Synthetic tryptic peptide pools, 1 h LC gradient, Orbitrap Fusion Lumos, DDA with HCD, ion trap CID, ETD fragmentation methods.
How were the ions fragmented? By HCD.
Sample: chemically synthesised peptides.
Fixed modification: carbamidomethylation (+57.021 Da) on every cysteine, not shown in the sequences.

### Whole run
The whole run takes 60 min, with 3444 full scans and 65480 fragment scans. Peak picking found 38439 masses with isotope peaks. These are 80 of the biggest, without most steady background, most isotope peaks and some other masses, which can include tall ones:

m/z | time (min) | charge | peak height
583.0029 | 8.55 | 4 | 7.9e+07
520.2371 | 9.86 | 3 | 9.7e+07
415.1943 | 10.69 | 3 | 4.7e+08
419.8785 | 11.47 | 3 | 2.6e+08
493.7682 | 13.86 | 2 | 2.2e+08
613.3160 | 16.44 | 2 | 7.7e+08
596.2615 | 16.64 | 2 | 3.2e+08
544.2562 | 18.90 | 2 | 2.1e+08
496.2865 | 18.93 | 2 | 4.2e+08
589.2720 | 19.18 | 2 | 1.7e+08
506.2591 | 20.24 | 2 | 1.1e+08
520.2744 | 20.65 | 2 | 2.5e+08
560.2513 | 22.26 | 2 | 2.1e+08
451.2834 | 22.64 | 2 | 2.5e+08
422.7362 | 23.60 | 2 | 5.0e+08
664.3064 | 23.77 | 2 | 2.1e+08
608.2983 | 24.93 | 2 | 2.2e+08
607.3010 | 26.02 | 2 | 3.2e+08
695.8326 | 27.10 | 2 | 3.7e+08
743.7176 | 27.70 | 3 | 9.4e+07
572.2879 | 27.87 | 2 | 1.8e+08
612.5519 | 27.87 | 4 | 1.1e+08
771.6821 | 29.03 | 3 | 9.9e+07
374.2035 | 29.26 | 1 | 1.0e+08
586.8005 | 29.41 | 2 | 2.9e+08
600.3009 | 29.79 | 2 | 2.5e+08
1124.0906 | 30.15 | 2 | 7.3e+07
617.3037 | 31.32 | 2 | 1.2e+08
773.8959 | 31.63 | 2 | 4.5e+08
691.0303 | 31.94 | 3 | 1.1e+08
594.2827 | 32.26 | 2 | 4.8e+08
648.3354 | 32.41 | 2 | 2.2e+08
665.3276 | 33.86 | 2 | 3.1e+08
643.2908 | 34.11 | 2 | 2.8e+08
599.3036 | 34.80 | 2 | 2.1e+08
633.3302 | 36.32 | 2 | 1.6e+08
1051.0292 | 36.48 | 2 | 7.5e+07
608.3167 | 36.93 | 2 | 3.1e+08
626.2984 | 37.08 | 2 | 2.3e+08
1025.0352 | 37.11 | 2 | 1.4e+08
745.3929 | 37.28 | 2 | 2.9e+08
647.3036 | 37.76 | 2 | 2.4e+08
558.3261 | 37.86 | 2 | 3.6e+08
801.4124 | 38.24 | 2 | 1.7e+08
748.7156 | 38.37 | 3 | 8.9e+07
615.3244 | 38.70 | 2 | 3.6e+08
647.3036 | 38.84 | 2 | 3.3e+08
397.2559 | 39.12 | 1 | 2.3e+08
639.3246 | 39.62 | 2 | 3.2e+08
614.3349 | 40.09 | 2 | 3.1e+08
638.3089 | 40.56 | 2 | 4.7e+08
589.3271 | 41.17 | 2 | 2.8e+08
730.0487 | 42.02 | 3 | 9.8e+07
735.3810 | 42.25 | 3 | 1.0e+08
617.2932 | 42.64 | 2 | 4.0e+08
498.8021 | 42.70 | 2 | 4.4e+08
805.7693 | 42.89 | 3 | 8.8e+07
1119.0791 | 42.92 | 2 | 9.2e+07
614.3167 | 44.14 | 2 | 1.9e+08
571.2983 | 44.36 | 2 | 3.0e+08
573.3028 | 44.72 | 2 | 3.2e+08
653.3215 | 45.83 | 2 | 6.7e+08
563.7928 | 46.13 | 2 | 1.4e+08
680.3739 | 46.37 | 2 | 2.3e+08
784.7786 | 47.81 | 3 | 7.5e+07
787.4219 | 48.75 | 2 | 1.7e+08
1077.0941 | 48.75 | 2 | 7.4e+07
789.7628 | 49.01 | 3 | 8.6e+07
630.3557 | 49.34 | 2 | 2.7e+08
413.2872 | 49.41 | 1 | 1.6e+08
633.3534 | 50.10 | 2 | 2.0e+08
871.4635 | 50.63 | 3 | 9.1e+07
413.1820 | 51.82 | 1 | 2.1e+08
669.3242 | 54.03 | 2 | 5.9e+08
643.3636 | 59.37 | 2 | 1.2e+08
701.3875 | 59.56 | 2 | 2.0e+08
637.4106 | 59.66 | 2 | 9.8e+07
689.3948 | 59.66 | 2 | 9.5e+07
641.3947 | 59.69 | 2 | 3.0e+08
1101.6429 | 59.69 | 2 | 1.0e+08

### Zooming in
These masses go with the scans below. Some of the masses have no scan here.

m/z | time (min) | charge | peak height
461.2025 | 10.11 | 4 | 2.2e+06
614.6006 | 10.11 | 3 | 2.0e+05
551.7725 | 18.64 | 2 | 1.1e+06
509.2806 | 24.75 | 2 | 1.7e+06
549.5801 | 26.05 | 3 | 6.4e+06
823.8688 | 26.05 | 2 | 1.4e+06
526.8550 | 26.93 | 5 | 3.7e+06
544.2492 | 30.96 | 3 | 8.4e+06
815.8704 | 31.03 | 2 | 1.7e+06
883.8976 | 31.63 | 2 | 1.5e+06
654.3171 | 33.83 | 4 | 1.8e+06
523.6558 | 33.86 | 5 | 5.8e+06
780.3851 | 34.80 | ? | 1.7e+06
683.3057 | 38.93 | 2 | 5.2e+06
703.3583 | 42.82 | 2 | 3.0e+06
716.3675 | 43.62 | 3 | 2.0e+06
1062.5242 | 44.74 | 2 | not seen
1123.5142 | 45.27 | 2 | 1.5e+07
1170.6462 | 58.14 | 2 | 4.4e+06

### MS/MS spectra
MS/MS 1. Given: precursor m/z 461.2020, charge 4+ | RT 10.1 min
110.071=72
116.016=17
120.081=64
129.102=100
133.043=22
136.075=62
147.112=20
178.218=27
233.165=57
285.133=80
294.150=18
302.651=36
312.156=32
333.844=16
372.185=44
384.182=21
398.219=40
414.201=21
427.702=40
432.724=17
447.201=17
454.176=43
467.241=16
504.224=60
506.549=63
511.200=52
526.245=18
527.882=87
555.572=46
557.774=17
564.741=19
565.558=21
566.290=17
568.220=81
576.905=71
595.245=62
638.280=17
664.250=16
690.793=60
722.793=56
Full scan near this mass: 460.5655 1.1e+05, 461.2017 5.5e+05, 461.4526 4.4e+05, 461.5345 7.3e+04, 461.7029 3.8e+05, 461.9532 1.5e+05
Peak annotations:
y1 +K	147.112
y2 +M(+15.99)	294.150
y3 +C	454.176
y4 +G	511.200
y5 +G	568.220
y13++	722.793
y14+++ +H	527.882
y15+++ +F	576.905
b3 +LFH	398.219
b8++	432.724
b10++ +YS	557.774
b10+++	372.185
y1-H2O	129.102
y4-CH4SO	447.201
y5-CH4SO	504.224
y6-CH4SO	664.250
y13-CH4SO++	690.793
a2	233.165
internal-FH	285.133
imm H	110.071
imm F	120.081
imm C(cam)	133.043
imm Y	136.075
Peptide: LFHGGKSHYSCGGCM(+15.99)K, probability 99%

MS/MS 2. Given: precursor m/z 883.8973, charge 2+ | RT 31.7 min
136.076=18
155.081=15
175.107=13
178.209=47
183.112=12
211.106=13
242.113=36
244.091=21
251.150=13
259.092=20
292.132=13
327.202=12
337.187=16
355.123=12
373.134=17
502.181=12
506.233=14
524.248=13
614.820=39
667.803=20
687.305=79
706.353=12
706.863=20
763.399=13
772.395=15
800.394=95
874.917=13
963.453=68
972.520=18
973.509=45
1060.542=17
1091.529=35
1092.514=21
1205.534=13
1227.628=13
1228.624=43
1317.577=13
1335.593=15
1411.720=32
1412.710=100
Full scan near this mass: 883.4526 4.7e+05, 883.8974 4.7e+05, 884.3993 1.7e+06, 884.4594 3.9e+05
Peak annotations:
y2 +VG	175.107
b2 +HI	251.150
b5 +DSA	524.248
b6 +Y	687.305
b7 +L	800.394
b8 +Y	963.453
b9 +Q	1091.529
b10 +N	1205.534
b11++ +E	667.803
b5-H2O	506.233
b11-NH3	1317.577
a7	772.395
internal-NEE-H2O	355.123
internal-NEE	373.134
internal-NEEE	502.181
imm Y	136.076
Peptide: HIDSAYLYQNEEEVG, probability 99%

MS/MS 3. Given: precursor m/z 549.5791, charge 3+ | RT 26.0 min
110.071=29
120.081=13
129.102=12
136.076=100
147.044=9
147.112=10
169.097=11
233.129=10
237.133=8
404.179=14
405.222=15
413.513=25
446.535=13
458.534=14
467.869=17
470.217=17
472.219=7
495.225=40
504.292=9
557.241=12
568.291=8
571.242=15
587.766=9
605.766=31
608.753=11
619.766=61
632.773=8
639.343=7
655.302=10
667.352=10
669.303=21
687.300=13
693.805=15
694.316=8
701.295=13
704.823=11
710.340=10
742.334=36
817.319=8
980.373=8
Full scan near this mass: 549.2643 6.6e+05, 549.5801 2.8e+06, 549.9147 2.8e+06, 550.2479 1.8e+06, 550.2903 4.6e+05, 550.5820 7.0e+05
Peak annotations:
y8	817.319
y9 +Y	980.373
y11++ +HV	608.753
y13++ +AV	693.805
y14++ +P	742.334
y14+++	495.225
b5	568.291
b6 +V	667.352
b11++	632.773
b12++ +H	701.295
y14-CH4SO++	710.340
a2	233.129
internal-PAVH	405.222
internal-PAVHV	504.292
imm H	110.071
imm Y	136.076
y13++ 13C	694.316
Peptide: YPAVHVYM(+15.99)DGDHVAG, probability 98%

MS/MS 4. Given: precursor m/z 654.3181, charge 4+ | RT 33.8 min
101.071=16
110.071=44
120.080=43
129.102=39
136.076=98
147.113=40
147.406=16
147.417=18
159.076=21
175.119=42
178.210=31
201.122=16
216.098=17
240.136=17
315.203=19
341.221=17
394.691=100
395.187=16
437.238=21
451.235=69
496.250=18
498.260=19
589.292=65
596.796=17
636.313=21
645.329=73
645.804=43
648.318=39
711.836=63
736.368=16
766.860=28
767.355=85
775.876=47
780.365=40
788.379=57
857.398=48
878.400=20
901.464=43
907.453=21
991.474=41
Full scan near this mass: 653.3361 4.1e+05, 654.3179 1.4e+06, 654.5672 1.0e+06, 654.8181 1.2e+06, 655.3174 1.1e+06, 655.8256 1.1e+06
Peak annotations:
y1 +R	175.119
y3 +HW	498.260
y6 +ENH	878.400
y7 +L	991.474
y7++	496.250
y9++ +SV	589.292
y11++ +NM	711.836
y12++ +Q	775.876
y13++ +Y	857.398
b2 +TN	216.098
b7	788.379
b7++	394.691
b8 +L	901.464
b8++	451.235
b10++ +YQ	596.796
y10-H2O++	645.804
y12-H2O++	766.860
y12-NH3++	767.355
imm Q	101.071
imm H	110.071
imm Y	136.076
b7++ 13C	395.187
Peptide: TNHHLANLYQNMSVLENHHWR, probability 99%

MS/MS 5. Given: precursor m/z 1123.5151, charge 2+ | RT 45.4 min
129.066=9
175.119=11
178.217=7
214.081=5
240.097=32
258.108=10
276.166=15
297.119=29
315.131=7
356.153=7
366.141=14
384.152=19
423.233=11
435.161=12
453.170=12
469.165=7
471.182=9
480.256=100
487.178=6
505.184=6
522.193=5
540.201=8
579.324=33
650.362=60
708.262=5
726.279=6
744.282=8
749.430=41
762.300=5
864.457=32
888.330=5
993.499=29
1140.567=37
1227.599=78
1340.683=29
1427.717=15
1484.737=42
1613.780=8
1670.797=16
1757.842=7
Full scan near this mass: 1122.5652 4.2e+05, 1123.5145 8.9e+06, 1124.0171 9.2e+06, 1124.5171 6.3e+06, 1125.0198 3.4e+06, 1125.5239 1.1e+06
Peak annotations:
y1 +R	175.119
y2 +T	276.166
y3 +F	423.233
y4 +G	480.256
y5 +V	579.324
y6 +A	650.362
y7 +V	749.430
y8 +D	864.457
y9 +E	993.499
y10 +F	1140.567
y11 +S	1227.599
y12 +L	1340.683
y13 +S	1427.717
y14 +G	1484.737
y15 +E	1613.780
y16 +G	1670.797
y17 +S	1757.842
b2 +EQ	258.108
b3 +G	315.131
b2-H2O	240.097
b3-H2O	297.119
b4-H2O	384.152
b5-H2O	471.182
b8-H2O	744.282
b10-H2O	888.330
Peptide: EQGSSSGEGSLSFEDVAVGFTR, probability 99%

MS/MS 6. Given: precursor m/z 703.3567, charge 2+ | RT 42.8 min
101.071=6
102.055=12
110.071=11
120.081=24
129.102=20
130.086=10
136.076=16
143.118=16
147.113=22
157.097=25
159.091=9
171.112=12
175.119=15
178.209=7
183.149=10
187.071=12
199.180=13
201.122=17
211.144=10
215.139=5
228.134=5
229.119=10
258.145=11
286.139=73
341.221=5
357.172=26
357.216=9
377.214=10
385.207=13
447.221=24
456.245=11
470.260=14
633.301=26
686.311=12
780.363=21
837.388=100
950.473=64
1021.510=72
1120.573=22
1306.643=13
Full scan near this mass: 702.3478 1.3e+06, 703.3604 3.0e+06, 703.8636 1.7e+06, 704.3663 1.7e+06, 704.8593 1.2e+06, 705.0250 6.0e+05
Peak annotations:
y1 +K	147.113
y4 +GQD	447.221
y5 +W	633.301
y6 +F	780.363
y7 +G	837.388
y8 +L	950.473
y9 +A	1021.510
y10 +V	1120.573
y12 +GE	1306.643
b2 +VG	157.097
b3 +E	286.139
b4 +V	385.207
b5 +A	456.245
y1-NH3	130.086
a2	129.102
a3	258.145
a4	357.216
internal-VA-CO	143.118
internal-VA	171.112
internal-GE	187.071
internal-EV-CO	201.122
internal-EV	229.119
internal-VALG	341.221
internal-GEVA	357.172
imm Q	101.071
imm E	102.055
imm F	120.081
imm W	159.091
Peptide: VGEVALGFWGQDK, probability 99%

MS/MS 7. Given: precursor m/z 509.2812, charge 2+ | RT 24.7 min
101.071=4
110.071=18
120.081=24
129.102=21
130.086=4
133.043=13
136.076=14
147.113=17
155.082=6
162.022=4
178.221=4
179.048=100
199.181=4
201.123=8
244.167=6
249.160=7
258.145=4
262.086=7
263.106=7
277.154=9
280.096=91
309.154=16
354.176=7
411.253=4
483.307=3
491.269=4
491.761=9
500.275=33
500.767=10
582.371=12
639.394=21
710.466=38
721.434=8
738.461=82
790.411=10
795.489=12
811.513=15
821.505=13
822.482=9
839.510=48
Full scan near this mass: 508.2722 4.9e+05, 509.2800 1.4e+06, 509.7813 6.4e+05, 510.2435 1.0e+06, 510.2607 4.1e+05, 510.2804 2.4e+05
Peak annotations:
y1 +C	179.048
y2 +T	280.096
b4	483.307
b5 +V	582.371
b6 +G	639.394
b7 +V	738.461
b8 +T	839.510
y2-H2O	262.086
b7-NH3	721.434
b8-H2O	821.505
b8-NH3	822.482
b8-H2O++	411.253
a1	101.071
a7	710.466
a8	811.513
parent-H2O++	500.275
parent-NH3++	500.767
internal-VT	201.123
internal-GVT	258.145
imm C(cam)	133.043
Peptide: QVRVVGVTC, probability 99%

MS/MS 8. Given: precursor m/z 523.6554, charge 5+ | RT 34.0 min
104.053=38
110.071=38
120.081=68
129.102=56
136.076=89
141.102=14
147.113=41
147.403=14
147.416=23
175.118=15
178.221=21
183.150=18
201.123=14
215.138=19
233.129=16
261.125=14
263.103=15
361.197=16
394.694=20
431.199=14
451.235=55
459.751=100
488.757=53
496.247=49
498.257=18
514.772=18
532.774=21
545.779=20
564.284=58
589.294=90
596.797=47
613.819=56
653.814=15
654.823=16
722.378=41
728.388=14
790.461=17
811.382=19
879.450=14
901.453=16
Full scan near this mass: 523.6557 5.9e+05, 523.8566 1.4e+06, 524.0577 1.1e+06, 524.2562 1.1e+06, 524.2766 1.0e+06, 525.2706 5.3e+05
Same neutral mass as scan 4, in a different charge state and at about the same time. The peaks in common include scan 4's b7++, b8, b8++, b10++, y1, y3, y7++ and y9++.
Peak annotations:
y1 +R	175.118
y2 +W	361.197
y3 +H	498.257
y7++	496.247
y8++ +V	545.779
y9++ +S	589.294
y10++ +M	654.823
b7++	394.694
b8 +L	901.453
b8++	451.235
b9++ +Y	532.774
b10++ +Q	596.797
b11++ +N	653.814
y6-NH3++	431.199
imm M	104.053
imm H	110.071
imm Y	136.076
Peptide: TNHHLANLYQNMSVLENHHWR, probability 99%

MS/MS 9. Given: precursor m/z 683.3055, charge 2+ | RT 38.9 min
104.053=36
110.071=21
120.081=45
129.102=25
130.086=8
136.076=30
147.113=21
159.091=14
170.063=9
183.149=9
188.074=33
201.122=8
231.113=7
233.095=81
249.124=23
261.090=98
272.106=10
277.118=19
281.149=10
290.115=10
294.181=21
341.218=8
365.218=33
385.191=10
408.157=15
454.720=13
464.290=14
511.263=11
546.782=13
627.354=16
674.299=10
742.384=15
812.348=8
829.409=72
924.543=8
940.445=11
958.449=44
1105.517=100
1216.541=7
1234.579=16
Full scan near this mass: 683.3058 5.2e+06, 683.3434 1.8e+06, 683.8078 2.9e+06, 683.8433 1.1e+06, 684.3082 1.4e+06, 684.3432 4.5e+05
Peak annotations:
y1 +K	147.113
y2 +F	294.181
y3 +A	365.218
y4 +V	464.290
y5 +Y	627.354
y6 +D	742.384
y7 +S	829.409
y8 +E	958.449
y9 +F	1105.517
y10 +E	1234.579
b2 +ME	261.090
b3 +F	408.157
y1-H2O	129.102
y1-NH3	130.086
y8-H2O	940.445
y10-H2O	1216.541
a2	233.095
parent-H2O++	674.299
internal-EF-CO	249.124
internal-EF	277.118
imm M	104.053
imm F	120.081
imm Y	136.076
Peptide: MEFESDYVAFK, probability 99%

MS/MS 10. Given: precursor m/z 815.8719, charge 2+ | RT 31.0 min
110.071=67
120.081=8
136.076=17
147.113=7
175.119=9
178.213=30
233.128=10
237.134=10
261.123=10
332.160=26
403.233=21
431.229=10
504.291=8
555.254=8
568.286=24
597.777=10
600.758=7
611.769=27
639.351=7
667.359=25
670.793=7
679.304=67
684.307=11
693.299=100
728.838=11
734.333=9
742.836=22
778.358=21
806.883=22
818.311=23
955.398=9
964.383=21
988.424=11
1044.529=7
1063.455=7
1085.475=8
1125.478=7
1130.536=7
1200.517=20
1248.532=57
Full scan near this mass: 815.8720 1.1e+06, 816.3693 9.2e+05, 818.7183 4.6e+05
Against scan 3, the neutral mass is about 15.99 Da lighter. The peaks in common include scan 3's b5 and b6. Moved by the same mass, divided by the ion's charge: scan 3's b12++ to 693.299, y9 to 964.383, y11++ to 600.758, y14++ to 734.333.
Peak annotations:
y6	555.254
y9 +YMD	964.383
y10 +V	1063.455
y11 +H	1200.517
y11++	600.758
y14++ +PAV	734.333
b2 +YP	261.123
b3 +A	332.160
b4 +V	431.229
b5 +H	568.286
b6 +V	667.359
b11	1248.532
b12++ +H	693.299
b13++ +V	742.836
b14++ +A	778.358
b12-H2O++	684.307
a2	233.128
a4	403.233
internal-VH	237.134
internal-PAVHV	504.291
imm H	110.071
imm Y	136.076
Peptide: YPAVHVYMDGDHVAG, probability 99%

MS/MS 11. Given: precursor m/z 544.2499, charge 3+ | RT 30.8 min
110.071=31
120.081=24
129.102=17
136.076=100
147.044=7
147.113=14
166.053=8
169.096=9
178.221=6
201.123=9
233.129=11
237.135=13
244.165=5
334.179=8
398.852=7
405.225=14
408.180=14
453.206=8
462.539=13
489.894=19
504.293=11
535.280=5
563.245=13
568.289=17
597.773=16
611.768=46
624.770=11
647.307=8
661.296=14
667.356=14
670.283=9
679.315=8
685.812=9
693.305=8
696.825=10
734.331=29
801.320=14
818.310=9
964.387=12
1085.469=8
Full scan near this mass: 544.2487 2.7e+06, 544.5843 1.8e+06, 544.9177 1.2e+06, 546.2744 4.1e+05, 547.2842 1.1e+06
The same neutral mass as scan 10, in a different charge state and at about the same time. Recurring here: scan 10's b5, b6, b12++, y9 and y14++.
Peak annotations:
y7	670.283
y8 +M	801.320
y9 +Y	964.387
y13++	685.812
y14++ +P	734.331
y14+++	489.894
b5	568.289
b6 +V	667.356
b6++	334.179
b11++	624.770
b12++ +H	693.305
a2	233.129
internal-PA	169.096
internal-VH	237.135
internal-PAVH	405.225
internal-PAVHV	504.293
imm H	110.071
imm Y	136.076
Peptide: YPAVHVYMDGDHVAG, probability 99%

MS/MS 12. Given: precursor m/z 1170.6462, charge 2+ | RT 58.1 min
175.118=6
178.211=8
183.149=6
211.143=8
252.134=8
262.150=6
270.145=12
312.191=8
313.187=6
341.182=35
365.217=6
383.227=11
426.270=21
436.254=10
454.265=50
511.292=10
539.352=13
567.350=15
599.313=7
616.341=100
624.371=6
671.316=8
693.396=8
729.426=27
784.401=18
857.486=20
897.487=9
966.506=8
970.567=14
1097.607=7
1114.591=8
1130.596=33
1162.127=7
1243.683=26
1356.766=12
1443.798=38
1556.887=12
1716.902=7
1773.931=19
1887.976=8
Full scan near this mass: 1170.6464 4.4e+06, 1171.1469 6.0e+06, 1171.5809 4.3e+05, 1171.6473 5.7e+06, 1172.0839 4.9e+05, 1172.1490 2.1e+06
Peak annotations:
y1 +R	175.118
y2 +S	262.150
y6	616.341
y7 +L	729.426
y8 +Q	857.486
y9 +L	970.567
y10 +C	1130.596
y11 +L	1243.683
y12 +L	1356.766
y13 +S	1443.798
y14 +I	1556.887
y15 +C	1716.902
y16 +G	1773.931
b2 +IP	211.143
b3 +T	312.191
b4 +A	383.227
b5 +A	454.265
b6 +L	567.350
b7 +G	624.371
b8 +C	784.401
b9 +I	897.487
b11 +SL	1097.607
y6-NH3	599.313
b4-H2O	365.217
b5-H2O	436.254
b10-H2O	966.506
a2	183.149
a5	426.270
a6	539.352
parent-NH3++	1162.127
internal-PTA-H2O	252.134
internal-PTA	270.145
internal-AALG	313.187
internal-PTAA	341.182
internal-PTAALG	511.292
Peptide: IPTAALGCISLLCLQLPGSLSR, probability 99%

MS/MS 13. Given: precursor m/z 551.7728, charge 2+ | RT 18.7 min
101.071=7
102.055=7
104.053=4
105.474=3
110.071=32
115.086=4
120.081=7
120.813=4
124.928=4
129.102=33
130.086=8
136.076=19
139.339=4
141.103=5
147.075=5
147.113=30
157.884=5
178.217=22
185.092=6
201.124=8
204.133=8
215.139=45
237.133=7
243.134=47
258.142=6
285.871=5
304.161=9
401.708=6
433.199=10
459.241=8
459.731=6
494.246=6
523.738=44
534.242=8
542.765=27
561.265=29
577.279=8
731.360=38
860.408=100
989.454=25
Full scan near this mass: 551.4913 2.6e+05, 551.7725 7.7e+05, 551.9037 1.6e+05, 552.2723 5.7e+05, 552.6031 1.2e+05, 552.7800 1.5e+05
Peak annotations:
y2 +ER	304.161
y3 +E	433.199
y4 +Q	561.265
y6 +GI	731.360
y7 +E	860.408
y8 +E	989.454
b2 +LE	243.134
a2	215.139
parent-H2O++	542.765
imm Q	101.071
imm E	102.055
Peptide: LEEGIQEER, probability 99%

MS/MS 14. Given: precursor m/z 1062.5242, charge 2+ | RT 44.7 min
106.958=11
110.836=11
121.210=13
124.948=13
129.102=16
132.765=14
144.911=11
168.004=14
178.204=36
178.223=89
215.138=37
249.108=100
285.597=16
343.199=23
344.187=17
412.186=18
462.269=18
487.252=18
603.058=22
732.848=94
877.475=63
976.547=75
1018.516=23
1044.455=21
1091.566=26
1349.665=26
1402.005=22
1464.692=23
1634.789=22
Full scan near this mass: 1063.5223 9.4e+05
Peak annotations:
y2 +TE	249.108
b8	877.475
b9 +V	976.547
b10 +D	1091.566
b12 +EE	1349.665
b13 +D	1464.692
b13++	732.848
b15 +AV	1634.789
y3-H2O	344.187
internal-LT	215.138
internal-GALT	343.199
Peptide: LLLEHEAAVDEEDAVGALTE, probability 90%

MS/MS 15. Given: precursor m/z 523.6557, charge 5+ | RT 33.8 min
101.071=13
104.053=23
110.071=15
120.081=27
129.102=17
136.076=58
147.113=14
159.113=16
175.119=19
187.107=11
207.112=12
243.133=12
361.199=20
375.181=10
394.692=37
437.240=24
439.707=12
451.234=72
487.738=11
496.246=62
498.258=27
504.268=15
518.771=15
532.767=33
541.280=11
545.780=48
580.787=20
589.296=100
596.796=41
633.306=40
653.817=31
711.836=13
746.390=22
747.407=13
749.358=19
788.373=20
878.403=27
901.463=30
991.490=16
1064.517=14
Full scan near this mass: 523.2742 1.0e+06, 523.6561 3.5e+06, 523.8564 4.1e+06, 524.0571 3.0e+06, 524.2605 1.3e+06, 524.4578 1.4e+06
Same neutral mass as scan 4, at another charge and at about the same time. The peaks in common include that scan's b10++, y1, y3, y6, y7, y7++, y9++ and y11++.
Peak annotations:
y1 +R	175.119
y2 +W	361.199
y3 +H	498.258
y5 +NH	749.358
y5++	375.181
y6 +E	878.403
y6++	439.707
y7 +L	991.490
y7++	496.246
y8++ +V	545.780
y9++ +S	589.296
y11++ +NM	711.836
b7	788.373
b7++	394.692
b8 +L	901.463
b8++	451.234
b9 +Y	1064.517
b9++	532.767
b10++ +Q	596.796
b11++ +N	653.817
y7-NH3++	487.738
y9-NH3++	580.787
internal-SV-CO	159.113
internal-SV	187.107
internal-LE	243.133
imm Q	101.071
imm M	104.053
imm H	110.071
imm Y	136.076
Peptide: TNHHLANLYQNMSVLENHHWR, probability 99%

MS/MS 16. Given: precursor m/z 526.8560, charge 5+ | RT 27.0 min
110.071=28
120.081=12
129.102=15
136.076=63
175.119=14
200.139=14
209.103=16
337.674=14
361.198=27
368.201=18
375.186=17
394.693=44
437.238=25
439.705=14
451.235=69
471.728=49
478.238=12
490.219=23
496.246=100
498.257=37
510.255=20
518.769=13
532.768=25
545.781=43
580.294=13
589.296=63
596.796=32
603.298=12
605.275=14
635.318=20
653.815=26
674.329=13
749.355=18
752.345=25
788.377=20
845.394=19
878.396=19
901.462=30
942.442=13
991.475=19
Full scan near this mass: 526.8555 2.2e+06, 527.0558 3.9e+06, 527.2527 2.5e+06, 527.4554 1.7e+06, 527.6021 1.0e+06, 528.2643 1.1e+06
Relative to scan 4, this peptide measures about 16.00 Da heavier. Recurring here: that scan's b8++, b10++, y1, y3, y6, y7, y7++ and y9++.
Peak annotations:
y1 +R	175.119
y2 +W	361.198
y3 +H	498.257
y4 +H	635.318
y5 +N	749.355
y5++	375.186
y6 +E	878.396
y6++	439.705
y7 +L	991.475
y7++	496.246
y8++ +V	545.781
y9++ +S	589.296
b4	490.219
b5 +L	603.298
b6 +A	674.329
b6++	337.674
b7 +N	788.377
b7++	394.693
b8 +L	901.462
b8++	451.235
b9++ +Y	532.768
b10++ +Q	596.796
b11++ +N	653.815
y9-H2O++	580.294
imm H	110.071
imm Y	136.076
Peptide: TNHHLANLYQNM(+15.99)SVLENHHWR, probability 99%

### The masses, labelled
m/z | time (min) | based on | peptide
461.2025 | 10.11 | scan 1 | LFHGGKSHYSCGGCM(+15.99)K
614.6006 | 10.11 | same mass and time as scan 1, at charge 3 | LFHGGKSHYSCGGCM(+15.99)K
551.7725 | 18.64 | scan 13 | LEEGIQEER
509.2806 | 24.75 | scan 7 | QVRVVGVTC
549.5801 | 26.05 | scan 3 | YPAVHVYM(+15.99)DGDHVAG
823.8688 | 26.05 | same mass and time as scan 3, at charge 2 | YPAVHVYM(+15.99)DGDHVAG
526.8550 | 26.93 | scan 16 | TNHHLANLYQNM(+15.99)SVLENHHWR
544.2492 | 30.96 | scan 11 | YPAVHVYMDGDHVAG
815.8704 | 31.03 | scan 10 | YPAVHVYMDGDHVAG
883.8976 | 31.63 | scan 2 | HIDSAYLYQNEEEVG
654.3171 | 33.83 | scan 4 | TNHHLANLYQNMSVLENHHWR
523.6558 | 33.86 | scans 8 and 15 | TNHHLANLYQNMSVLENHHWR
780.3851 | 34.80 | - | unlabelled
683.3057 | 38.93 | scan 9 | MEFESDYVAFK
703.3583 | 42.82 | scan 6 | VGEVALGFWGQDK
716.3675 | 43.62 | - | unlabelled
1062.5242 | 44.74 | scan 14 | LLLEHEAAVDEEDAVGALTE
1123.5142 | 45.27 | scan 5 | EQGSSSGEGSLSFEDVAVGFTR
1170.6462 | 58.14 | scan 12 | IPTAALGCISLLCLQLPGSLSR